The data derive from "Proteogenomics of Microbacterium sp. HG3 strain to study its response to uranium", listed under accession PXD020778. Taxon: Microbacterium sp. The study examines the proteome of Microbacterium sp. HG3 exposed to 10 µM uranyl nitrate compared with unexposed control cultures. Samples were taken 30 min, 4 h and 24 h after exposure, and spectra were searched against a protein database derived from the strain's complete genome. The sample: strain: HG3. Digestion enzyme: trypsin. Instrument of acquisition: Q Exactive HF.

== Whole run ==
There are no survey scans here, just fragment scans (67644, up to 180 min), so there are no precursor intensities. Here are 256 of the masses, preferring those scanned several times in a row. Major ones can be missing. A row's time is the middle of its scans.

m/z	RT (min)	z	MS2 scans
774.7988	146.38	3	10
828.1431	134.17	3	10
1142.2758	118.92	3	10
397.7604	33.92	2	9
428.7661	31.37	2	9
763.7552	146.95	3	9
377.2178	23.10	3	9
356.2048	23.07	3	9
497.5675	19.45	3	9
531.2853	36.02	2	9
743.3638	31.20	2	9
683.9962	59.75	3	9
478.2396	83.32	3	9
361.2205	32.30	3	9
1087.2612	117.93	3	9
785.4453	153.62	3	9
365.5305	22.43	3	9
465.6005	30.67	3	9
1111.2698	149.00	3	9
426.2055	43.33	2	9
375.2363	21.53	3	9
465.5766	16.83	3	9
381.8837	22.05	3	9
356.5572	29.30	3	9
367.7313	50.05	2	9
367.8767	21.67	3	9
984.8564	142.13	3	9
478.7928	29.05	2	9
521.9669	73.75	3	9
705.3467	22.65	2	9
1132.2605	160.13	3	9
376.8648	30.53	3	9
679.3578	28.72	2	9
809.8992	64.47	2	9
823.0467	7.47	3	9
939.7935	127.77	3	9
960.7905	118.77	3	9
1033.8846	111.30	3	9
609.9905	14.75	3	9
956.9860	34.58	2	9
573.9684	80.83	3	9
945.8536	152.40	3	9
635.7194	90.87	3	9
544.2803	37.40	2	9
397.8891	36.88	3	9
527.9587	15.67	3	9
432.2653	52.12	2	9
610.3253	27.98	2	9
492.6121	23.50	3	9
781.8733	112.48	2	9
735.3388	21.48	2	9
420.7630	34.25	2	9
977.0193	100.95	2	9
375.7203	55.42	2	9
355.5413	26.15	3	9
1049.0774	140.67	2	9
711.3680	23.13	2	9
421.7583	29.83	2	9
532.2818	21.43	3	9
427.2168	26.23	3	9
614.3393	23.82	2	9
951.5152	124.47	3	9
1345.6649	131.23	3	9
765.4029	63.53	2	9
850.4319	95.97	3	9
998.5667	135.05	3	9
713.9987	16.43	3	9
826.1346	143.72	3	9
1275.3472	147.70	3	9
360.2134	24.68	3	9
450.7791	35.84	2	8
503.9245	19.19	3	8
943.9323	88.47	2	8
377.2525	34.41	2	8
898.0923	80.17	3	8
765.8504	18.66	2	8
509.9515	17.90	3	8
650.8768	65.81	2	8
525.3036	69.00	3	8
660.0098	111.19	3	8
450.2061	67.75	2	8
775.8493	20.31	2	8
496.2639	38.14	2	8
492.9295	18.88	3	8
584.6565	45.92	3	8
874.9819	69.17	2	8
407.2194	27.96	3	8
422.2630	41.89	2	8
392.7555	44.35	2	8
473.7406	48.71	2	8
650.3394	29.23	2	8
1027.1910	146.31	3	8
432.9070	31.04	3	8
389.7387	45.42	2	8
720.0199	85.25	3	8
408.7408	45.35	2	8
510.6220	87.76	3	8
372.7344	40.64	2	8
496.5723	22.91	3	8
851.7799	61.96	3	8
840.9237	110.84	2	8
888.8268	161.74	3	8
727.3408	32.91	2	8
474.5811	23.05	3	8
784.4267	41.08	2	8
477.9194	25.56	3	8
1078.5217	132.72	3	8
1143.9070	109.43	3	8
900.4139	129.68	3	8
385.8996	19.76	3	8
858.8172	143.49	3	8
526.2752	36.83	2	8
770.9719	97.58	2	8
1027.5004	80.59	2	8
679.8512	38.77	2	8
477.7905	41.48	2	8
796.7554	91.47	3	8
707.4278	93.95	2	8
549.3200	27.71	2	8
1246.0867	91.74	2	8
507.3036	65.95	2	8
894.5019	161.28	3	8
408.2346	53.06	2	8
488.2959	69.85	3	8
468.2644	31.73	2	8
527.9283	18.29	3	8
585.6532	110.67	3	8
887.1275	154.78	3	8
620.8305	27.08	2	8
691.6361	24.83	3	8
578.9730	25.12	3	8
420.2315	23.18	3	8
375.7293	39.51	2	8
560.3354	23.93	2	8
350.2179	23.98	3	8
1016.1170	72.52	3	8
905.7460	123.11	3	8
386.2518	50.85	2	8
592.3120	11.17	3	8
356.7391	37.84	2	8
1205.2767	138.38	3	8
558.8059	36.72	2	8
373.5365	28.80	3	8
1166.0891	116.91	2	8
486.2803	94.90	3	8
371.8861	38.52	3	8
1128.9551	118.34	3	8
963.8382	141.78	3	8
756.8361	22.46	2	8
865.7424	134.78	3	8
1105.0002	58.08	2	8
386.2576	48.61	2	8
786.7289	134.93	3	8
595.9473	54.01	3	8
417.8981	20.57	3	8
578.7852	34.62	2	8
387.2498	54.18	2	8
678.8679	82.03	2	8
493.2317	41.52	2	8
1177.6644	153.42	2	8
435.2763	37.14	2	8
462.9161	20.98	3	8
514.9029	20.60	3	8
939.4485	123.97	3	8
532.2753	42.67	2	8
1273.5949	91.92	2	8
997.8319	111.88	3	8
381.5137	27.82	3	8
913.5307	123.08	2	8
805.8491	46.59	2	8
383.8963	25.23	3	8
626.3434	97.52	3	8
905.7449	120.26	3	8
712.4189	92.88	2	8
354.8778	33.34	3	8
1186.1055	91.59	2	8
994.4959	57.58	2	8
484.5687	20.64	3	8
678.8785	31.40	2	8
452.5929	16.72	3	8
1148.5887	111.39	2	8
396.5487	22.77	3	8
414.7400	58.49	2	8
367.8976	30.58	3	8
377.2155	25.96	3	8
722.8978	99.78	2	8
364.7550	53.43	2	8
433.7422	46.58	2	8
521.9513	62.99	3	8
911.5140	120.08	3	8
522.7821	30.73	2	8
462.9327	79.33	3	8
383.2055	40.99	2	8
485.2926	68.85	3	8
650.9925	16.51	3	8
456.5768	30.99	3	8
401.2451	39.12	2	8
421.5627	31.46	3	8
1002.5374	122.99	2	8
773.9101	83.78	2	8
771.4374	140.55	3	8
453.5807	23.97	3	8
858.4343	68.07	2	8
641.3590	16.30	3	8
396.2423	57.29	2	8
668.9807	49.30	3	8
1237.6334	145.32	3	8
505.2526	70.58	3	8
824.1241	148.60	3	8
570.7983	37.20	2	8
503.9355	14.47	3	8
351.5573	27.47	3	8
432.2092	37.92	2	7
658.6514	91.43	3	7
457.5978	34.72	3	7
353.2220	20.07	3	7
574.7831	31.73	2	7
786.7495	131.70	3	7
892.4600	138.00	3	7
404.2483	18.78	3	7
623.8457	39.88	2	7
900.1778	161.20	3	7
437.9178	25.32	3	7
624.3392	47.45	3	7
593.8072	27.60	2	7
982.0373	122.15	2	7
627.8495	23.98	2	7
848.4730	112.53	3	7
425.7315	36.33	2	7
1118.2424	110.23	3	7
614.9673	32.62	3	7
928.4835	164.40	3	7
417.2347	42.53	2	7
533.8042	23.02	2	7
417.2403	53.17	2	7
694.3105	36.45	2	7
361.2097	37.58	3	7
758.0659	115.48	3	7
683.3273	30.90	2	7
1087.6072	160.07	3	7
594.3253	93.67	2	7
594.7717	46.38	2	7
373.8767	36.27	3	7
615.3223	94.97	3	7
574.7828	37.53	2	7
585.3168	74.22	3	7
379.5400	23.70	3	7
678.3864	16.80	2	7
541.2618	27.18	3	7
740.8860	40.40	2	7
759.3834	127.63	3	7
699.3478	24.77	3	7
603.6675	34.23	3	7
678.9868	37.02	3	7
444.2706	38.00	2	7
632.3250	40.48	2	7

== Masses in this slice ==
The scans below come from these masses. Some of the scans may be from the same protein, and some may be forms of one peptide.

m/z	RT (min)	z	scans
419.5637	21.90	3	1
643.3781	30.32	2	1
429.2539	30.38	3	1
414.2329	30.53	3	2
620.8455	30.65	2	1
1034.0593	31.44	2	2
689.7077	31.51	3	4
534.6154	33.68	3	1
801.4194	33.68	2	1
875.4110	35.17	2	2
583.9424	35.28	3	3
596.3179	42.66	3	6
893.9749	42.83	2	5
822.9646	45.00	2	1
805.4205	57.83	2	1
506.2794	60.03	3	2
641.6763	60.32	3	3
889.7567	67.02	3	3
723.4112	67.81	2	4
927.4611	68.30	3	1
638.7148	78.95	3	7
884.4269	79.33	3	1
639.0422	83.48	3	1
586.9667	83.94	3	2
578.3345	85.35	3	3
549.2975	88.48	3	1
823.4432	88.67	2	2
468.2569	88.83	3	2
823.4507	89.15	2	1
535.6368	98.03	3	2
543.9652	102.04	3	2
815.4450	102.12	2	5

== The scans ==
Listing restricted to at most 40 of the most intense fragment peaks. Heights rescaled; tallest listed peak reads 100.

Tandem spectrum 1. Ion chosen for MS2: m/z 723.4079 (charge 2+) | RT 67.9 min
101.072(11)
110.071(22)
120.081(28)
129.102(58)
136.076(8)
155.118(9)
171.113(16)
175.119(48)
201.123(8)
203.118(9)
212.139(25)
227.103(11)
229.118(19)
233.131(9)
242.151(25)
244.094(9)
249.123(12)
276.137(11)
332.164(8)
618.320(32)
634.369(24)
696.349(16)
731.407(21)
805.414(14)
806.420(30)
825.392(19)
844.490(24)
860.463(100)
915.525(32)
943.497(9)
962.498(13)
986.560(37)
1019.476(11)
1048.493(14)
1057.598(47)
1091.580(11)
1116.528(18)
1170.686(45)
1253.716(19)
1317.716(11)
Explained peaks: 175.119 (y1), 212.139 (b2-CH4SO), 242.151 (int. LGA), 276.137 (b2), 332.164 (int. M[Oxidation]IA), 618.320 (y6), 731.407 (y7), 844.490 (y8), 915.525 (y9), 986.560 (y10), 1057.598 (y11), 1170.686 (y12), 1253.716 (y13-CH4SO), 1317.716 (y13)
Proposed peptides:
  KM[Oxidation]IAAALLGALSDR (99%)
Protein: Large ribosomal subunit protein uL4 (rplD, A0A4Y4B138, Microbacterium maritypicum)
Likely co-fragmented peptide: FEKGETLDQLM[Oxidation]PEAFAAVR (3+), giving 634.369 (y6), 805.414 (b7), 860.463 (y8), 1048.493 (b9)

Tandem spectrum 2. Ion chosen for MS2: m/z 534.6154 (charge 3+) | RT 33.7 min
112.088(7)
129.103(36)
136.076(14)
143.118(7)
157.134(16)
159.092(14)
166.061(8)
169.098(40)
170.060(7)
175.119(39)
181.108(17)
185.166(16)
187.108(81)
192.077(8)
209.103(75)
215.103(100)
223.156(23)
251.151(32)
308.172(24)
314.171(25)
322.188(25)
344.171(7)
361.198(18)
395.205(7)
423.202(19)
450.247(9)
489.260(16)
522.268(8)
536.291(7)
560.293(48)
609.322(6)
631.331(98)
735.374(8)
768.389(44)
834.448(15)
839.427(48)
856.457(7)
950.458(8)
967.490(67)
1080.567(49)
Explained peaks: 112.088 (R-NH3 immonium), 159.092 (W immonium), 175.119 (y1), 181.108 (int. AH-CO), 187.108 (a2), 209.103 (int. AH), 215.103 (b2), 223.156 (int. HL-CO), 251.151 (int. HL), 308.172 (int. VAH), 314.171 (b3), 322.188 (int. AHL), 344.171 (y2-NH3), 361.198 (y2), 423.202 (int. DVAH), 450.247 (int. AHLQ), 489.260 (y3), 522.268 (b5), 560.293 (y4), 609.322 (y10 2+), 631.331 (y5), 768.389 (y6), 834.448 (b8), 839.427 (y7), 950.458 (y8-NH3), 967.490 (y8), 1080.567 (y9)
Proposed peptides:
  VDVAHLQAHAAQWR (99%)

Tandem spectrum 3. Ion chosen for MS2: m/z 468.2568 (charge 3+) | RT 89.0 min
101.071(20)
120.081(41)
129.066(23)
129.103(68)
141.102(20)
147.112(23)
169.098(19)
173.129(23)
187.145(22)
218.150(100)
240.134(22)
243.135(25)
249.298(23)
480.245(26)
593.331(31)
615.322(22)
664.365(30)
Explained peaks: 101.071 (a2), 120.081 (F immonium), 129.066 (b2), 129.103 (y1-H2O), 141.102 (int. PA-CO), 147.112 (y1), 169.098 (int. PA), 218.150 (y2), 240.134 (int. PAA), 243.135 (int. IE), 480.245 (y4), 593.331 (y5), 664.365 (y6)
Proposed peptides:
  AGSIELPAALFDAK (90%)
Protein: Large ribosomal subunit protein uL4 (rplD, A0A4Y4B138, Microbacterium maritypicum)

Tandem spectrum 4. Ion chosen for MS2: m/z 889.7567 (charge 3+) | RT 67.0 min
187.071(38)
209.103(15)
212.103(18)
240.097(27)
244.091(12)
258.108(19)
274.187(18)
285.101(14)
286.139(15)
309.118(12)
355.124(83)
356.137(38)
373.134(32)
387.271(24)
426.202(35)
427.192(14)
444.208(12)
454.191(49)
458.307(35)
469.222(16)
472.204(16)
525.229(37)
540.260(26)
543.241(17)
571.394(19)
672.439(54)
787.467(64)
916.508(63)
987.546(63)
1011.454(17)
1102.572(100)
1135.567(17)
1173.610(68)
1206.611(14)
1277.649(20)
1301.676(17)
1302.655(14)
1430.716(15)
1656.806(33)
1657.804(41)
Explained peaks: 187.071 (b2), 209.103 (int. AH), 240.097 (b3-H2O), 244.091 (int. GAD), 258.108 (b3), 274.187 (y2), 285.101 (int. HM[Oxidation]), 286.139 (int. ADV), 355.124 (b4-H2O), 356.137 (int. AHM[Oxidation]), 373.134 (b4), 387.271 (y3), 444.208 (a5), 454.191 (b5-H2O), 458.307 (y4), 469.222 (int. IAHM[Oxidation]), 472.204 (b5), 525.229 (b6-H2O), 543.241 (b6), 571.394 (y5), 672.439 (y6), 787.467 (y7), 916.508 (y8), 987.546 (y9), 1011.454 (b10), 1102.572 (y10), 1173.610 (y11), 1301.676 (y12), 1430.716 (y13), 1656.806 (y15), 1657.804 (y15 isotope)
Proposed peptides:
  EGADVAIAHM[Oxidation]PEEQADAEDTLALVR (99%)

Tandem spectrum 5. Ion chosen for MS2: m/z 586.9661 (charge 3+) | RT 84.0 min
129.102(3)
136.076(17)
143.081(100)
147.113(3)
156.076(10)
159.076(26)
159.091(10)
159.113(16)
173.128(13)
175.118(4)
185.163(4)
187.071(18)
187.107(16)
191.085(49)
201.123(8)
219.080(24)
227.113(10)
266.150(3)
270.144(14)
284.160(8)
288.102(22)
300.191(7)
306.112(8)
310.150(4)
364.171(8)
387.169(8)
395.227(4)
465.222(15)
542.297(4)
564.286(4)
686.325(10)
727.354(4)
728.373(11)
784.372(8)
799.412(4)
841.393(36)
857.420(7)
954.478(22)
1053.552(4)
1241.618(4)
Explained peaks: 136.076 (Y immonium), 156.076 (y1), 159.113 (int. SV-CO), 173.128 (int. LS-CO), 187.107 (int. SV), 191.085 (a2), 201.123 (int. LS), 219.080 (b2), 227.113 (y2), 288.102 (b3-H2O), 300.191 (int. SVL), 306.112 (b3), 310.150 (int. THA), 364.171 (y3), 387.169 (b4-H2O), 465.222 (y4), 564.286 (y5), 727.354 (y6), 784.372 (y7), 841.393 (y8), 954.478 (y9), 1053.552 (y10), 1241.618 (y12)
Proposed peptides:
  SMSVLSTVLGGYVTHAH (99%)

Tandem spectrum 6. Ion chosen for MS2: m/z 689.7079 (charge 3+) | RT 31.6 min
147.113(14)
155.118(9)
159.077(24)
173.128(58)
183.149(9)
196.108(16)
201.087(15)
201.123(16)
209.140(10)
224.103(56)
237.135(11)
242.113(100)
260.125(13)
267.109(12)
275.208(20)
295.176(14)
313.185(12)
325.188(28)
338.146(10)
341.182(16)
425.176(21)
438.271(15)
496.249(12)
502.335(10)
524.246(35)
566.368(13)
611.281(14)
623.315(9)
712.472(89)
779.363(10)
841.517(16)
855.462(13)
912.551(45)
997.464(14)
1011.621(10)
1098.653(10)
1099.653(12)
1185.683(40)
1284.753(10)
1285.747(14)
Explained peaks: 147.113 (y1), 159.077 (b2), 173.128 (int. TV-CO), 201.087 (int. AE), 201.123 (int. TV), 209.140 (int. HV-CO), 237.135 (int. HV), 242.113 (b3-H2O), 260.125 (b3), 267.109 (int. EH), 275.208 (y2), 325.188 (int. PLN), 338.146 (int. AEH), 341.182 (b4-H2O), 425.176 (int. SAEH), 438.271 (int. PLNL), 502.335 (y4), 566.368 (int. PLNLK), 712.472 (y6), 841.517 (y7), 912.551 (y8), 1011.621 (y9), 1098.653 (y10), 1099.653 (y10 isotope), 1185.683 (y11), 1284.753 (y12), 1285.747 (y12 isotope)
Proposed peptides:
  GTTVSAEHVSSVAEPLNLKK (99%)
Protein: GuaB3 family IMP dehydrogenase-related protein (NMQ05_05310, A0ACD4BCW0, Microbacterium maritypicum)

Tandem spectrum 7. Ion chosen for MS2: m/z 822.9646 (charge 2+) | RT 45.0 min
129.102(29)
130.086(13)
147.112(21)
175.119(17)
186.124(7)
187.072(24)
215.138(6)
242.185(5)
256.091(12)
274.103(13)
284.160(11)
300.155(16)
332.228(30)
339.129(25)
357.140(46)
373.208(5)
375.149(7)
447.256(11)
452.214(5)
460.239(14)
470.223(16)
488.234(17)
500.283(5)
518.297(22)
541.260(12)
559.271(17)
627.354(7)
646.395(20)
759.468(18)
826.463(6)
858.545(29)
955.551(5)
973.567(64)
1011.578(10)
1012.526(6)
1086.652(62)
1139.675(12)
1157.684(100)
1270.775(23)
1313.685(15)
Explained peaks: 129.102 (y1-H2O), 130.086 (y1-NH3), 147.112 (y1), 186.124 (int. GK), 187.072 (b2), 215.138 (int. TL), 242.185 (int. LK), 256.091 (b3-H2O), 274.103 (b3), 300.155 (int. ALD), 332.228 (y3), 357.140 (b4-H2O), 373.208 (int. STLA), 375.149 (b4), 447.256 (y4), 460.239 (a5), 470.223 (b5-H2O), 488.234 (b5), 500.283 (y5-H2O), 518.297 (y5), 541.260 (b6-H2O), 559.271 (b6), 646.395 (y6), 759.468 (y7), 858.545 (y8), 955.551 (y9-H2O), 973.567 (y9), 1086.652 (y10), 1139.675 (y11-H2O), 1157.684 (y11), 1270.775 (y12), 1313.685 (b13)
Proposed peptides:
  ADSTLALDVLKADGKK (99%)
Protein: Large ribosomal subunit protein uL4 (rplD, A0A4Y4B138, Microbacterium maritypicum)

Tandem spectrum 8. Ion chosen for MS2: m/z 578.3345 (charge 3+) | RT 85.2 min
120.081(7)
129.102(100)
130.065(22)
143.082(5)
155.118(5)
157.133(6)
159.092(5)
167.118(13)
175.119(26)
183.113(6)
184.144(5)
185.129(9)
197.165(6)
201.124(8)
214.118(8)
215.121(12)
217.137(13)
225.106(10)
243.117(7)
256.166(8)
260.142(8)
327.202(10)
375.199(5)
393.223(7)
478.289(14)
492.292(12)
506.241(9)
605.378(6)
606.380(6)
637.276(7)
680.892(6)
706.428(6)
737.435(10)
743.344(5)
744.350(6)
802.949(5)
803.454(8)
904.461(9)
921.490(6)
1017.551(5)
Explained peaks: 120.081 (F immonium), 175.119 (y1), 214.118 (int. AAA), 243.117 (b2-NH3), 256.166 (int. IAA), 260.142 (b2), 327.202 (int. IAAA), 478.289 (y3), 680.892 (y13 2+), 737.435 (y14 2+), 802.949 (y15 2+), 803.454 (y15 2+ isotope), 904.461 (y8-NH3), 921.490 (y8), 1017.551 (y9-NH3)
Proposed peptides:
  KMIAAALLGALSDRFR (90%)
Protein: Large ribosomal subunit protein uL4 (rplD, A0A4Y4B138, Microbacterium maritypicum)
Likely co-fragmented peptide: TGAHFTAGPWTLVFAR (3+), giving 393.223 (y3), 492.292 (y4), 605.378 (y5), 706.428 (y6), 743.344 (b8)

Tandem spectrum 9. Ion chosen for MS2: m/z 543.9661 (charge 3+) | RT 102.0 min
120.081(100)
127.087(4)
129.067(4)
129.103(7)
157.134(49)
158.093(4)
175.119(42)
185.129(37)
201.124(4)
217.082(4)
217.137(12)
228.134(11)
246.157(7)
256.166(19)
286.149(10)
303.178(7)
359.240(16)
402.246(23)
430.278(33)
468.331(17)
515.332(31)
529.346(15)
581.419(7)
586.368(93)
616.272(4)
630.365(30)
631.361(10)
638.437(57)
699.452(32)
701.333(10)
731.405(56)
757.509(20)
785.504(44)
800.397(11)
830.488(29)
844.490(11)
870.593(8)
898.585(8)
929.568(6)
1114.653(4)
Explained peaks: 129.067 (int. GA), 157.134 (a2), 158.093 (y1-NH3), 175.119 (y1), 185.129 (b2), 228.134 (int. GVA), 246.157 (y2), 256.166 (b3), 359.240 (y3), 430.278 (y4), 529.346 (y5), 586.368 (y6), 699.452 (y7), 701.333 (b8), 800.397 (b9), 830.488 (y8), 929.568 (y9)
Proposed peptides:
  ALAMGADAVMLGVALAR (99%)
Protein: GuaB3 family IMP dehydrogenase-related protein (NMQ05_05310, A0ACD4BCW0, Microbacterium maritypicum)
Likely co-fragmented peptide: RLVVLGFLTDIVQR (3+), giving 303.178 (y2), 402.246 (y3), 468.331 (b4), 515.332 (y4), 638.437 (b6), 731.405 (y6), 785.504 (b7), 844.490 (y7), 898.585 (b8)

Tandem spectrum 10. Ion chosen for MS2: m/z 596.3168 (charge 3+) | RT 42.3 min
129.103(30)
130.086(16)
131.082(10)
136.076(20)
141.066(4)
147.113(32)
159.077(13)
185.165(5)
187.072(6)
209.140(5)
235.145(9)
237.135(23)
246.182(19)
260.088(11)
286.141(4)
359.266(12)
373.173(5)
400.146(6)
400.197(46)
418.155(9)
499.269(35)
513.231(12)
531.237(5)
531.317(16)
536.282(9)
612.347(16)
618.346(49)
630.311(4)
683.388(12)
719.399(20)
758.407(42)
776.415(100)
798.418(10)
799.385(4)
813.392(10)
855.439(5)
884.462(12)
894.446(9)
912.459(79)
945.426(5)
Explained peaks: 129.103 (y1-H2O), 130.086 (y1-NH3), 131.082 (int. GT-CO), 136.076 (Y immonium), 141.066 (int. GT-H2O), 147.113 (y1), 159.077 (int. GT), 187.072 (int. AD), 209.140 (int. VH-CO), 235.145 (a2), 237.135 (int. VH), 246.182 (y2), 260.088 (int. SGD), 286.141 (int. GDI), 359.266 (y3), 373.173 (int. SGDI), 400.197 (b3), 499.269 (b4), 531.317 (y5), 612.347 (b5), 618.346 (y6), 683.388 (b6), 719.399 (y7), 758.407 (y8-H2O), 776.415 (y8), 798.418 (b7), 855.439 (b8), 884.462 (a9), 894.446 (b9-H2O), 912.459 (b9)
Proposed peptides:
  YVHVIADGGVGTSGDIVK (99%)
Protein: GuaB3 family IMP dehydrogenase-related protein (NMQ05_05310, A0ACD4BCW0, Microbacterium maritypicum)

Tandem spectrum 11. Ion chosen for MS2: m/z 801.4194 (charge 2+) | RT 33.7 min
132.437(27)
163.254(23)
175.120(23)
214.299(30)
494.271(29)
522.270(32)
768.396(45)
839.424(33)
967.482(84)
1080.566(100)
Same neutral mass as scan 2, at another charge and at about the same time. The peaks in common include scan 2's b5, y1, y6, y7, y8 and y9.
Explained peaks: 175.120 (y1), 494.271 (a5), 522.270 (b5), 768.396 (y6), 839.424 (y7), 967.482 (y8), 1080.566 (y9)
Proposed peptides:
  VDVAHLQAHAAQWR (90%)

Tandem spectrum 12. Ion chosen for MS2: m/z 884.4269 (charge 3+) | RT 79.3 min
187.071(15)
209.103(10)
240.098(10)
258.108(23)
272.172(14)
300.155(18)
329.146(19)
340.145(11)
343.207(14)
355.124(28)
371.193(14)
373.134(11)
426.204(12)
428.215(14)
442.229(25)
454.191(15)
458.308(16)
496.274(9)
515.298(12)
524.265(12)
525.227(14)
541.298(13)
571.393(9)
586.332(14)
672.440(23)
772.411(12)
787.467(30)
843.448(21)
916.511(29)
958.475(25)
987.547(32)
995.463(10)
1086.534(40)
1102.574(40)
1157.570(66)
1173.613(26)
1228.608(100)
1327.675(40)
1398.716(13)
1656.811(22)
Compared with scan 4, the neutral mass is about 15.99 Da lighter. The peaks in common include scan 4's y5, y6, y7, y8, y9, y10, y11 and y15. Shifted by that mass: that scan's b10 to 995.463.
Explained peaks: 187.071 (b2), 240.098 (b3-H2O), 258.108 (b3), 329.146 (int. EQA), 340.145 (int. AHM), 355.124 (b4-H2O), 373.134 (b4), 454.191 (b5-H2O), 458.308 (y4), 525.227 (b6-H2O), 571.393 (y5), 672.440 (y6), 787.467 (y7), 916.511 (y8), 987.547 (y9), 995.463 (b10), 1102.574 (y10), 1173.613 (y11), 1656.811 (y15)
Proposed peptides:
  EGADVAIAHMPEEQADAEDTLALVR (99%)

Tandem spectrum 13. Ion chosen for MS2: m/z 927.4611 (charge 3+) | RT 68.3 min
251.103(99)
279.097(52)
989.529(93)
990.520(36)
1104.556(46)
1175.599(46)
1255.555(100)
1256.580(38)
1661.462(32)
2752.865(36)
Explained peaks: 251.103 (a2), 279.097 (b2), 989.529 (y11), 1104.556 (y12), 1175.599 (y13), 1255.555 (b11)
Proposed peptides:
  DYLDESGGRYVHVIADGGVGTSGDIVK with an M+1 precursor (60%)
Protein: GuaB3 family IMP dehydrogenase-related protein (NMQ05_05310, A0ACD4BCW0, Microbacterium maritypicum), if the peptide is right

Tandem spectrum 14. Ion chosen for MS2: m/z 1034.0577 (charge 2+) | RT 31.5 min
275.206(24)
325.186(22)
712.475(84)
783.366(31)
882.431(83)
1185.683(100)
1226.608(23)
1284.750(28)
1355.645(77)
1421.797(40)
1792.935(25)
The same neutral mass as scan 6, in a different charge state and at about the same time. The peaks in common include that scan's y2, y6, y11 and y12.
Explained peaks: 275.206 (y2), 325.186 (int. PLN), 712.475 (y6), 783.366 (b8), 882.431 (b9), 1185.683 (y11), 1226.608 (b13), 1284.750 (y12), 1355.645 (b14), 1421.797 (y13), 1792.935 (b18)
Proposed peptides:
  GTTVSAEHVSSVAEPLNLKK (90%)
Protein: GuaB3 family IMP dehydrogenase-related protein (NMQ05_05310, A0ACD4BCW0, Microbacterium maritypicum)

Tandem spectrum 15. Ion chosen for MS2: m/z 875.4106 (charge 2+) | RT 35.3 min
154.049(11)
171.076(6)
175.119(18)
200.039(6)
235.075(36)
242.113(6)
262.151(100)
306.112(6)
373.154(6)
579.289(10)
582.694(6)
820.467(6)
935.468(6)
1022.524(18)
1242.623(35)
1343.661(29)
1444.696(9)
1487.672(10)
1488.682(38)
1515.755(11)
Explained peaks: 171.076 (b2-CH4SO), 175.119 (y1), 235.075 (b2), 242.113 (b3-CH4SO), 306.112 (b3), 579.289 (y4), 820.467 (y6), 1022.524 (y8), 1242.623 (y10), 1343.661 (y11), 1444.696 (y12), 1515.755 (y13)
Proposed peptides:
  SM[Oxidation]ATTGYSDLKEFQR (99%)
Protein: GuaB3 family IMP dehydrogenase-related protein (NMQ05_05310, A0ACD4BCW0, Microbacterium maritypicum)

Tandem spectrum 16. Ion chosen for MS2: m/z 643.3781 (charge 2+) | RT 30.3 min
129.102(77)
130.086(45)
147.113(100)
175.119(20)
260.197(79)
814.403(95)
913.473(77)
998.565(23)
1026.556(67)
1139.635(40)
Explained peaks: 129.102 (y1-H2O), 130.086 (y1-NH3), 147.113 (y1), 260.197 (y2), 814.403 (b8), 913.473 (b9), 998.565 (a10), 1026.556 (b10), 1139.635 (b11)
Proposed peptides:
  LREAGATDVLLK (90%)

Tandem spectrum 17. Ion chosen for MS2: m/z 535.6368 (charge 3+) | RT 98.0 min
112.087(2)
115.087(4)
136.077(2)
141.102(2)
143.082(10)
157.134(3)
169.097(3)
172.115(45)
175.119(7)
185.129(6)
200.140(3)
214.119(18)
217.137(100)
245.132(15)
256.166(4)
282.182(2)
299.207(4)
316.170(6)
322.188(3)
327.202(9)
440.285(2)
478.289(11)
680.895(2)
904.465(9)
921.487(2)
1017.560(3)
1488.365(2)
Relative to scan 8, this peptide measures about 128.09 Da lighter. Shared peaks include scan 8's y1, y3, y8 and y13 2+.
Explained peaks: 112.087 (R-NH3 immonium), 115.087 (int. AA-CO), 143.082 (int. AA), 157.134 (int. IA-CO), 175.119 (y1), 185.129 (int. IA), 214.119 (int. AAA), 217.137 (a2), 245.132 (b2), 256.166 (int. IAA), 316.170 (b3), 322.188 (y2), 327.202 (int. IAAA), 478.289 (y3), 680.895 (y13 2+), 904.465 (y8-NH3), 921.487 (y8)
Proposed peptides:
  MIAAALLGALSDRFR (90%)
Protein: Large ribosomal subunit protein uL4 (rplD, A0A4Y4B138, Microbacterium maritypicum)

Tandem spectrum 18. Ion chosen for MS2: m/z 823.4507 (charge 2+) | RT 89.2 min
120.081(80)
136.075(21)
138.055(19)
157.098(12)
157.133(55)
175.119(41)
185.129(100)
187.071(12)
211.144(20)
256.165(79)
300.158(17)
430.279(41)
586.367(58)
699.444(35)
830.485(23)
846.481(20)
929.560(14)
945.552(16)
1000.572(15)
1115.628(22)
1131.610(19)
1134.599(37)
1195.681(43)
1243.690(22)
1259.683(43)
Compared with scan 9, this peptide measures about 16.01 Da heavier. The peaks in common include scan 9's b2, b3, y1, y4, y6 and y7. Moved by the same mass: that scan's y8 to 846.481.
Explained peaks: 157.098 (int. GV), 157.133 (a2), 175.119 (y1), 185.129 (b2), 187.071 (int. AD), 256.165 (b3), 430.279 (y4), 586.367 (y6), 699.444 (y7), 846.481 (y8), 945.552 (y9), 1131.610 (y11), 1195.681 (y13-CH4SO), 1259.683 (y13)
Proposed peptides:
  ALAMGADAVM[Oxidation]LGVALAR (80%)
  ALAM[Oxidation]GADAVMLGVALAR (10%)
Protein: GuaB3 family IMP dehydrogenase-related protein (NMQ05_05310, A0ACD4BCW0, Microbacterium maritypicum)

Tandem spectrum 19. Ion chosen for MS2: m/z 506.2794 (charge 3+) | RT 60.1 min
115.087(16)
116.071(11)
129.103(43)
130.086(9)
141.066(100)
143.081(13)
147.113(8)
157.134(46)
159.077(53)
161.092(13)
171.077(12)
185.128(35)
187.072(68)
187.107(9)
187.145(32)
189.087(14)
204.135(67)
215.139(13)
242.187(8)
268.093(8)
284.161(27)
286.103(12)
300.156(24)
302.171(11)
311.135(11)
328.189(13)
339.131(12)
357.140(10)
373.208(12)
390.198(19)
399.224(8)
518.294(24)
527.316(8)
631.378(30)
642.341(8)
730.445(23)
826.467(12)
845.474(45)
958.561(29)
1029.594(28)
Relative to scan 7, the neutral mass is about 128.10 Da lighter. The peaks in common include that scan's b2 and y1. Shifted by that mass: scan 7's y3 to 204.135 (y2 here), y5 to 390.198 (y4 here), y6 to 518.294 (y5 here), y7 to 631.378 (y6 here), y8 to 730.445 (y7 here).
Explained peaks: 129.103 (y1-H2O), 130.086 (y1-NH3), 147.113 (y1), 157.134 (int. LA-CO), 159.077 (a2), 161.092 (int. ST-CO), 171.077 (int. ST-H2O), 185.128 (int. LA), 187.072 (b2), 187.107 (y2-NH3), 187.145 (int. TL-CO), 189.087 (int. ST), 204.135 (y2), 215.139 (int. TL), 242.187 (int. LK), 284.161 (int. STL-H2O), 300.156 (int. ALD), 302.171 (int. STL), 328.189 (int. LDV), 357.140 (b4-H2O), 373.208 (int. STLA), 390.198 (y4), 399.224 (int. ALDV), 518.294 (y5), 631.378 (y6), 730.445 (y7), 845.474 (y8), 958.561 (y9), 1029.594 (y10)
Proposed peptides:
  ADSTLALDVLKADGK (99%)
Protein: Large ribosomal subunit protein uL4 (rplD, A0A4Y4B138, Microbacterium maritypicum)

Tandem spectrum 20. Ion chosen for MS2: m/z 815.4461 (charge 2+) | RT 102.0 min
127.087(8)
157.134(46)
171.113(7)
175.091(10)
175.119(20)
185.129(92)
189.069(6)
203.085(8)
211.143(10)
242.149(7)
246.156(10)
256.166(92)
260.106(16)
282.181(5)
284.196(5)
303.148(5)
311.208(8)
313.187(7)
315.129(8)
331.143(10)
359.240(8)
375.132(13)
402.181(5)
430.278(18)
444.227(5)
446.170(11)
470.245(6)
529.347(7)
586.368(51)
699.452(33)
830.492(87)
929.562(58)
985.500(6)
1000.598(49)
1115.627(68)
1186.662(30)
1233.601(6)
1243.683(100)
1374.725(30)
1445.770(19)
Same neutral mass as scan 9, at another charge and at about the same time. Recurring here: that scan's y2, y3, y4, y5, y6, y7, y8 and y9.
Explained peaks: 157.134 (a2), 171.113 (int. AV), 175.091 (int. AM-CO), 175.119 (y1), 185.129 (b2), 189.069 (int. MG), 203.085 (int. AM), 246.156 (y2), 256.166 (b3), 260.106 (int. AMG), 284.196 (int. VAL), 315.129 (int. GADA), 331.143 (int. AMGA), 359.240 (y3), 375.132 (int. MGAD), 430.278 (y4), 444.227 (b5), 529.347 (y5), 586.368 (y6), 699.452 (y7), 830.492 (y8), 929.562 (y9), 1000.598 (y10), 1115.627 (y11), 1186.662 (y12), 1243.683 (y13), 1374.725 (y14), 1445.770 (y15)
Proposed peptides:
  ALAMGADAVMLGVALAR (99%)
Protein: GuaB3 family IMP dehydrogenase-related protein (NMQ05_05310, A0ACD4BCW0, Microbacterium maritypicum)

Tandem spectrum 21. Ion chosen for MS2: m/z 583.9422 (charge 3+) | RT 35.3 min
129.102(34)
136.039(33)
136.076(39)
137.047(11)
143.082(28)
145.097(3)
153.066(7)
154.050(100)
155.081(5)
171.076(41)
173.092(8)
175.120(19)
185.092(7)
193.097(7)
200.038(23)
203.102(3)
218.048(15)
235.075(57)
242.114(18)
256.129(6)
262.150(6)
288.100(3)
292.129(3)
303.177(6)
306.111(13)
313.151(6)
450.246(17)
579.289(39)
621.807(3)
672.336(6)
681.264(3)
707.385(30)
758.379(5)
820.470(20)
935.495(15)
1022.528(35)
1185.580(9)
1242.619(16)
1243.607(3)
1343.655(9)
Same neutral mass as scan 15, at another charge and at about the same time. Shared peaks include scan 15's b2, b3, y1, y4, y6, y8, y10 and y11.
Explained peaks: 136.076 (Y immonium), 145.097 (int. AT-CO), 155.081 (int. AT-H2O), 171.076 (b2-CH4SO), 173.092 (int. AT), 175.120 (y1), 185.092 (int. TT-H2O), 203.102 (int. TT), 235.075 (b2), 242.114 (b3-CH4SO), 288.100 (b3-H2O), 303.177 (y2), 306.111 (b3), 450.246 (y3), 579.289 (y4), 621.807 (y10 2+), 672.336 (y11 2+), 707.385 (y5), 758.379 (y13 2+), 820.470 (y6), 935.495 (y7), 1022.528 (y8), 1185.580 (y9), 1242.619 (y10), 1343.655 (y11)
Proposed peptides:
  SM[Oxidation]ATTGYSDLKEFQR (99%)
Protein: GuaB3 family IMP dehydrogenase-related protein (NMQ05_05310, A0ACD4BCW0, Microbacterium maritypicum)

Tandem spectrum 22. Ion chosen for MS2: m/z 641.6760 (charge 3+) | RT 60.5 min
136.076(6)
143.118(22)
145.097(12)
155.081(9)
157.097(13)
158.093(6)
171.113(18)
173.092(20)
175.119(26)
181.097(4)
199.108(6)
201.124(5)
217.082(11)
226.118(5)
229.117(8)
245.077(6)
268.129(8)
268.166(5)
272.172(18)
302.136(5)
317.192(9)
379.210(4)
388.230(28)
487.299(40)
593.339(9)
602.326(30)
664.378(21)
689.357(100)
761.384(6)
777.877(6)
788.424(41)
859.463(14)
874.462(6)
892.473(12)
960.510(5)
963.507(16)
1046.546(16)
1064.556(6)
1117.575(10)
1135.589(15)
Explained peaks: 143.118 (int. LG-CO), 145.097 (a2), 155.081 (b2-H2O), 158.093 (y1-NH3), 171.113 (int. LG), 173.092 (b2), 175.119 (y1), 268.166 (b3-H2O), 302.136 (int. VSD), 317.192 (y3), 379.210 (int. GIHA), 388.230 (y4), 487.299 (y5), 593.339 (b6), 602.326 (y6), 664.378 (b7), 689.357 (y7), 788.424 (y8), 859.463 (y9), 874.462 (b9-H2O), 892.473 (b9), 960.510 (y10), 963.507 (b10), 1046.546 (b11-H2O), 1064.556 (b11), 1117.575 (b12-H2O), 1135.589 (b12)
Proposed peptides:
  ATLGIHAPMATAVSDVAAAR (99%)
Protein: GuaB3 family IMP dehydrogenase-related protein (NMQ05_05310, A0ACD4BCW0, Microbacterium maritypicum)

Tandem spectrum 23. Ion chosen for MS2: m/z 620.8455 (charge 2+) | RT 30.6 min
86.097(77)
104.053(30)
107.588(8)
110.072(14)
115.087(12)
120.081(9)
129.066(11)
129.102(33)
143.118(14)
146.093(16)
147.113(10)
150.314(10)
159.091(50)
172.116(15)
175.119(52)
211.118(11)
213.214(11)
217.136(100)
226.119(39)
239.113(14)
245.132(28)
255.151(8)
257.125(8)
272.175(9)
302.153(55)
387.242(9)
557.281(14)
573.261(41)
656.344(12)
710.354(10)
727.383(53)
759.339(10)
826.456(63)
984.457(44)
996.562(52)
Explained peaks: 86.097 (L/I immonium), 104.053 (M immonium), 110.072 (H immonium), 175.119 (y1), 217.136 (a2), 245.132 (b2), 302.153 (b3), 557.281 (y5), 656.344 (y6), 710.354 (y7-NH3), 727.383 (y7), 826.456 (y8), 996.562 (y10)
Proposed peptides:
  MIGIVAVSHSAR (99%)
Protein: Phosphocarrier protein HPr (ptsP, A0AAJ5VD68, Microbacterium maritypicum)

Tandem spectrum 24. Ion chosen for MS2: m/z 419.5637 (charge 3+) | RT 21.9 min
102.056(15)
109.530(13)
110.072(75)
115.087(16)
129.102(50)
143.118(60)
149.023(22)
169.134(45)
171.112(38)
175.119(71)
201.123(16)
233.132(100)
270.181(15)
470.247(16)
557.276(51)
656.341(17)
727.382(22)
Relative to scan 23, the neutral mass is about 15.99 Da heavier. The peaks in common include that scan's y1, y5, y6 and y7.
Explained peaks: 110.072 (H immonium), 143.118 (int. IG-CO), 171.112 (int. IG), 175.119 (y1), 233.132 (a2), 270.181 (int. GIV), 470.247 (y4), 557.276 (y5), 656.341 (y6), 727.382 (y7)
Proposed peptides:
  M[Oxidation]IGIVAVSHSAR (90%)
Protein: Phosphocarrier protein HPr (ptsP, A0AAJ5VD68, Microbacterium maritypicum)

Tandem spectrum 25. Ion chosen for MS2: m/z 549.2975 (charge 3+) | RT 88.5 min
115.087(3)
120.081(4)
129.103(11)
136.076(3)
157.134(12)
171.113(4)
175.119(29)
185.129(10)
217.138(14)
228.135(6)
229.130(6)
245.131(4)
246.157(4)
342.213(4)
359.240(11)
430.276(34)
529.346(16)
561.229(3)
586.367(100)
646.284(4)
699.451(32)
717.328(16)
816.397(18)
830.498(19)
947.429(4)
Relative to scan 20, this peptide measures about 15.99 Da heavier. The peaks in common include that scan's y1, y2, y3, y4, y5, y6, y7 and y8.
Explained peaks: 157.134 (a2), 171.113 (int. AV), 175.119 (y1), 185.129 (b2), 217.138 (int. ML-CO), 228.135 (int. GVA), 229.130 (y2-NH3), 245.131 (int. ML), 246.157 (y2), 342.213 (y3-NH3), 359.240 (y3), 430.276 (y4), 529.346 (y5), 586.367 (y6), 646.284 (b7), 699.451 (y7), 717.328 (b8), 816.397 (b9), 830.498 (y8), 947.429 (b10)
Proposed peptides:
  ALAM[Oxidation]GADAVMLGVALAR (99%)
Protein: GuaB3 family IMP dehydrogenase-related protein (NMQ05_05310, A0ACD4BCW0, Microbacterium maritypicum)

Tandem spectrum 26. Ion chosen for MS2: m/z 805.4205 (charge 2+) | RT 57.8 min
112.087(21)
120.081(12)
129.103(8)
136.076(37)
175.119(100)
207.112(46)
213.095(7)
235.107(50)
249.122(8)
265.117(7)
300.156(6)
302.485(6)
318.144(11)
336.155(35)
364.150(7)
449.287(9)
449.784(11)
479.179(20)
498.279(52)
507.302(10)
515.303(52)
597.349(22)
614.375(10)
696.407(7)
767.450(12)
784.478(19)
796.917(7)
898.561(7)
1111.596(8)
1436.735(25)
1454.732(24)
Explained peaks: 112.087 (R-NH3 immonium), 120.081 (F immonium), 136.076 (Y immonium), 175.119 (y1), 207.112 (a2), 235.107 (b2), 249.122 (int. TF), 265.117 (int. YT), 300.156 (int. DIA), 318.144 (b3-H2O), 336.155 (b3), 364.150 (int. TFD), 449.287 (y8 2+), 479.179 (int. TFDD), 498.279 (y4-NH3), 515.303 (y4), 597.349 (y5-NH3), 614.375 (y5), 767.450 (y7-NH3), 784.478 (y7)
Proposed peptides:
  AYTFDDIAVVPSRR (99%)
Protein: GuaB3 family IMP dehydrogenase-related protein (NMQ05_05310, A0ACD4BCW0, Microbacterium maritypicum)

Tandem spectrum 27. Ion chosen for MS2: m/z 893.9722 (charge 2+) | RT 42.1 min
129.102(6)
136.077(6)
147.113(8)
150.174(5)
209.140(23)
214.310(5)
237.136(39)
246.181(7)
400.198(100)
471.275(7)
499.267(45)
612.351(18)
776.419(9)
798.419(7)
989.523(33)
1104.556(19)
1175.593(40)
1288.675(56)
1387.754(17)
The same neutral mass as scan 10, in a different charge state and at about the same time. Shared peaks include scan 10's b3, b4, b5, b7, y1, y2 and y8.
Explained peaks: 129.102 (y1-H2O), 136.077 (Y immonium), 147.113 (y1), 209.140 (int. VH-CO), 237.136 (int. VH), 246.181 (y2), 400.198 (b3), 471.275 (a4), 499.267 (b4), 612.351 (b5), 776.419 (y8), 798.419 (b7), 989.523 (y11), 1104.556 (y12), 1175.593 (y13), 1288.675 (y14), 1387.754 (y15)
Proposed peptides:
  YVHVIADGGVGTSGDIVK (90%)
Protein: GuaB3 family IMP dehydrogenase-related protein (NMQ05_05310, A0ACD4BCW0, Microbacterium maritypicum)

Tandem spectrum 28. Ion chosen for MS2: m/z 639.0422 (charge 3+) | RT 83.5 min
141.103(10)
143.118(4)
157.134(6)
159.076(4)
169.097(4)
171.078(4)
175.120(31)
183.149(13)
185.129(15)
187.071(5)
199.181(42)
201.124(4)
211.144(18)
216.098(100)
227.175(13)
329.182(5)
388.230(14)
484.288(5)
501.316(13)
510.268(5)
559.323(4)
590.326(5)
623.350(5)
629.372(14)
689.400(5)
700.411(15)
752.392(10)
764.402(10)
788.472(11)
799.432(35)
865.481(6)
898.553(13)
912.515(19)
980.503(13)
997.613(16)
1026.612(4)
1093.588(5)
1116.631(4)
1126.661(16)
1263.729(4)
Explained peaks: 157.134 (int. LA-CO), 175.120 (y1), 183.149 (int. IP-CO), 185.129 (int. LA), 199.181 (int. LI-CO), 211.144 (int. IP), 216.098 (b2), 227.175 (int. LI), 329.182 (b3), 388.230 (y4), 484.288 (y5-NH3), 501.316 (y5), 590.326 (int. PLIHQ[Deamidated]), 629.372 (y6), 689.400 (int. PLIHQ[Deamidated]V), 700.411 (y7), 898.553 (y9), 997.613 (y10), 1116.631 (b10), 1126.661 (y11), 1263.729 (y12)
Proposed peptides:
  TNIPLIHQ[Deamidated]VVVAQLAAAR (98%)
Protein: Large ribosomal subunit protein uL4 (rplD, A0A4Y4B138, Microbacterium maritypicum)

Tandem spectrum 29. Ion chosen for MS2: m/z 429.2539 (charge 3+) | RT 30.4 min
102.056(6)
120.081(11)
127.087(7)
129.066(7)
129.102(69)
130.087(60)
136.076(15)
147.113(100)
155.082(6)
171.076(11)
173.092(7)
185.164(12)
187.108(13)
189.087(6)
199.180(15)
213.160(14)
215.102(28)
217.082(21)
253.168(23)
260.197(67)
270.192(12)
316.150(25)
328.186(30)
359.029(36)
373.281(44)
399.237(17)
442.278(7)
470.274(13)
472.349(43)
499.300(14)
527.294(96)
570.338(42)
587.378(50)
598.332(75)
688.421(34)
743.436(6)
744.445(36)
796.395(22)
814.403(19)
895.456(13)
The same neutral mass as scan 16, at another charge and at about the same time. The peaks in common include that scan's b8, y1 and y2.
Explained peaks: 102.056 (E immonium), 127.087 (b2-NH3 2+), 129.066 (int. AG), 129.102 (y1-H2O), 130.087 (y1-NH3), 147.113 (y1), 155.082 (int. AT-H2O), 173.092 (int. AT), 185.164 (int. VL-CO), 187.108 (int. DV-CO), 189.087 (int. TD-CO), 213.160 (int. VL), 215.102 (int. DV), 217.082 (int. TD), 253.168 (b2-NH3), 260.197 (y2), 270.192 (b2), 316.150 (int. TDV), 328.186 (int. DVL), 373.281 (y3), 399.237 (b3), 442.278 (a4), 470.274 (b4), 472.349 (y4), 499.300 (a5), 527.294 (b5), 570.338 (a6), 587.378 (y5), 598.332 (b6), 688.421 (y6), 796.395 (b8-H2O), 814.403 (b8), 895.456 (b9-H2O)
Proposed peptides:
  LREAGATDVLLK (99%)

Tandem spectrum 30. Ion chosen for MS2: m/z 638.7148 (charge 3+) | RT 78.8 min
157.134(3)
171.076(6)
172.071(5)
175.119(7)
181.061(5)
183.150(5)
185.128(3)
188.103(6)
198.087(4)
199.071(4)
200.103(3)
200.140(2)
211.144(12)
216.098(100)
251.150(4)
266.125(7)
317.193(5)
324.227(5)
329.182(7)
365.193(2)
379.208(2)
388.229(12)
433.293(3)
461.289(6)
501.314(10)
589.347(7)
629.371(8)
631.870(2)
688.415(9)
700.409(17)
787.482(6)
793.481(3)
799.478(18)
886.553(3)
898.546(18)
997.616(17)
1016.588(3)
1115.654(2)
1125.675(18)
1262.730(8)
Relative to scan 28, this peptide measures about 0.98 Da lighter. Shared peaks include scan 28's b3, y1, y4, y5, y6, y7, y9 and y10. Shifted by that mass: scan 28's b10 to 1115.654, y11 to 1125.675, y12 to 1262.730.
Explained peaks: 157.134 (int. LA-CO), 175.119 (y1), 183.150 (int. IP-CO), 185.128 (int. LA), 188.103 (a2), 198.087 (b2-H2O), 199.071 (b2-NH3), 200.103 (int. AQ), 211.144 (int. IP), 216.098 (b2), 251.150 (int. IH), 266.125 (int. HQ), 317.193 (y3), 324.227 (int. IPL), 329.182 (b3), 365.193 (int. HQV), 379.208 (int. IHQ), 388.229 (y4), 461.289 (int. PLIH), 501.314 (y5), 589.347 (int. PLIHQ), 629.371 (y6), 631.870 (y12 2+), 688.415 (y13 2+), 700.409 (y7), 793.481 (y15 2+), 799.478 (y8), 898.546 (y9), 997.616 (y10), 1016.588 (b9), 1115.654 (b10), 1125.675 (y11), 1262.730 (y12)
Proposed peptides:
  TNIPLIHQVVVAQLAAAR (99%)
Protein: Large ribosomal subunit protein uL4 (rplD, A0A4Y4B138, Microbacterium maritypicum)

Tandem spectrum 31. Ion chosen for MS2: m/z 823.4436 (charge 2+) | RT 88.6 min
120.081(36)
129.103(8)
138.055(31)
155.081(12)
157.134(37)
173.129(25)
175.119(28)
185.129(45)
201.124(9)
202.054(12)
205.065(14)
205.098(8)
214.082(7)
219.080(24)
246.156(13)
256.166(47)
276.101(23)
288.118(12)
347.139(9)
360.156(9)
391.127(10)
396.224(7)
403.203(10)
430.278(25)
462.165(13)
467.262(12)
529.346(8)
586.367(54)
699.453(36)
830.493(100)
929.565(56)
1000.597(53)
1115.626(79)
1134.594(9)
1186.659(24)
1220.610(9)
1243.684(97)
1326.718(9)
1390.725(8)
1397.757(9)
The same neutral mass as scan 25, in a different charge state and at about the same time. The peaks in common include that scan's b2, y1, y2, y4, y5, y6, y7 and y8.
Explained peaks: 157.134 (a2), 175.119 (y1), 185.129 (b2), 205.065 (int. M[Oxidation]G), 219.080 (int. AM[Oxidation]), 246.156 (y2), 256.166 (b3), 276.101 (int. AM[Oxidation]G), 347.139 (int. AM[Oxidation]GA), 391.127 (int. M[Oxidation]GAD), 396.224 (b5-CH4SO), 403.203 (b4), 430.278 (y4), 467.262 (b6-CH4SO), 529.346 (y5), 586.367 (y6), 699.453 (y7), 830.493 (y8), 929.565 (y9), 1000.597 (y10), 1115.626 (y11), 1186.659 (y12), 1243.684 (y13), 1326.718 (y14-CH4SO), 1390.725 (y14), 1397.757 (y15-CH4SO)
Proposed peptides:
  ALAM[Oxidation]GADAVMLGVALAR (99%)
Protein: GuaB3 family IMP dehydrogenase-related protein (NMQ05_05310, A0ACD4BCW0, Microbacterium maritypicum)

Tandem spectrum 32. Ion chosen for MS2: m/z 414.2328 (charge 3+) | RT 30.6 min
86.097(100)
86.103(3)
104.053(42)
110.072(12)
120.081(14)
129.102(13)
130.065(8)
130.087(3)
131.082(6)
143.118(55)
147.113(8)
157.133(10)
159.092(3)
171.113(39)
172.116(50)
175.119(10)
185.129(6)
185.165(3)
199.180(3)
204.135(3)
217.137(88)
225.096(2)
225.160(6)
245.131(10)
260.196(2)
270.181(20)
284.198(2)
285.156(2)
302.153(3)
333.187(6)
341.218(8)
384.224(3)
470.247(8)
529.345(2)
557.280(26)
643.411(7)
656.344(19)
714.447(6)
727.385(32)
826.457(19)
Same neutral mass as scan 23, at another charge and at about the same time. Recurring here: scan 23's b2, b3, y1, y5, y6, y7 and y8.
Explained peaks: 86.097 (L/I immonium), 104.053 (M immonium), 110.072 (H immonium), 143.118 (int. IG-CO), 171.113 (int. IG), 175.119 (y1), 217.137 (a2), 225.096 (int. SH), 245.131 (b2), 270.181 (int. GIV), 284.198 (int. IGI), 302.153 (b3), 333.187 (y3), 341.218 (int. GIVA), 470.247 (y4), 557.280 (y5), 656.344 (y6), 727.385 (y7), 826.457 (y8)
Proposed peptides:
  MIGIVAVSHSAR (99%)
Protein: Phosphocarrier protein HPr (ptsP, A0AAJ5VD68, Microbacterium maritypicum)

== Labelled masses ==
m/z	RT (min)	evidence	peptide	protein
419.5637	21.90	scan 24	M[Oxidation]IGIVAVSHSAR	ptsP
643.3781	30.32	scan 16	LREAGATDVLLK	-
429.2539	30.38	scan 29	LREAGATDVLLK	-
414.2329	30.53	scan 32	MIGIVAVSHSAR	ptsP
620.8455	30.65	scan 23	MIGIVAVSHSAR	ptsP
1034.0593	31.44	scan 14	GTTVSAEHVSSVAEPLNLKK	GuaB3 family IMP dehydrogenase-related protein (A0ACD4BCW0)
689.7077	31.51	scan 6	GTTVSAEHVSSVAEPLNLKK	GuaB3 family IMP dehydrogenase-related protein (A0ACD4BCW0)
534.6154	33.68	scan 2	VDVAHLQAHAAQWR	-
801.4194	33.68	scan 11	VDVAHLQAHAAQWR	-
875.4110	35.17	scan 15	SM[Oxidation]ATTGYSDLKEFQR	GuaB3 family IMP dehydrogenase-related protein (A0ACD4BCW0)
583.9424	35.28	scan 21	SM[Oxidation]ATTGYSDLKEFQR	GuaB3 family IMP dehydrogenase-related protein (A0ACD4BCW0)
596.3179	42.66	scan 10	YVHVIADGGVGTSGDIVK	GuaB3 family IMP dehydrogenase-related protein (A0ACD4BCW0)
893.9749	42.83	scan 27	YVHVIADGGVGTSGDIVK	GuaB3 family IMP dehydrogenase-related protein (A0ACD4BCW0)
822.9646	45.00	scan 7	ADSTLALDVLKADGKK	rplD
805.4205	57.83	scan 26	AYTFDDIAVVPSRR	GuaB3 family IMP dehydrogenase-related protein (A0ACD4BCW0)
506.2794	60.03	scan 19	ADSTLALDVLKADGK	rplD
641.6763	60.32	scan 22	ATLGIHAPMATAVSDVAAAR	GuaB3 family IMP dehydrogenase-related protein (A0ACD4BCW0)
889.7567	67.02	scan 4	EGADVAIAHM[Oxidation]PEEQADAEDTLALVR	-
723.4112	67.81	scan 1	KM[Oxidation]IAAALLGALSDR	rplD
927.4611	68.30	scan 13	DYLDESGGRYVHVIADGGVGTSGDIVK with an M+1 precursor (uncertain)	GuaB3 family IMP dehydrogenase-related protein (A0ACD4BCW0), if the peptide is right
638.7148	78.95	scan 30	TNIPLIHQVVVAQLAAAR	rplD
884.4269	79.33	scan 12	EGADVAIAHMPEEQADAEDTLALVR	-
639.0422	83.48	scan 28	TNIPLIHQ[Deamidated]VVVAQLAAAR	rplD
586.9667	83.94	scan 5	SMSVLSTVLGGYVTHAH	-
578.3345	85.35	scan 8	KMIAAALLGALSDRFR	rplD
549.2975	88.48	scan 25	ALAM[Oxidation]GADAVMLGVALAR	GuaB3 family IMP dehydrogenase-related protein (A0ACD4BCW0)
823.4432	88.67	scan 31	ALAM[Oxidation]GADAVMLGVALAR	GuaB3 family IMP dehydrogenase-related protein (A0ACD4BCW0)
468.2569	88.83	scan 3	AGSIELPAALFDAK	rplD
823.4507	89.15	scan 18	ALAMGADAVM[Oxidation]LGVALAR (site uncertain)	GuaB3 family IMP dehydrogenase-related protein (A0ACD4BCW0)
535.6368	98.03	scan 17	MIAAALLGALSDRFR	rplD
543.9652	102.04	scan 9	ALAMGADAVMLGVALAR	GuaB3 family IMP dehydrogenase-related protein (A0ACD4BCW0)
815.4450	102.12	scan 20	ALAMGADAVMLGVALAR	GuaB3 family IMP dehydrogenase-related protein (A0ACD4BCW0)

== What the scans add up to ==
- Scans 1, 3, 7, 8, 17, 19, 28 and 30: 7 peptides of Large ribosomal subunit protein uL4 (rplD, A0A4Y4B138, Microbacterium maritypicum). These scans cover residues 2-49 and 108-123 of its 220 residues.
- Scans 6, 9, 10, 14, 15, 18, 20, 21, 22, 25, 26, 27 and 31: 6 peptides of GuaB3 family IMP dehydrogenase-related protein (NMQ05_05310, A0ACD4BCW0, Microbacterium maritypicum). These scans cover residues 14-27, 161-180, 225-244, 255-289 and 347-361 of its 371 residues. Scan 13 may belong here too.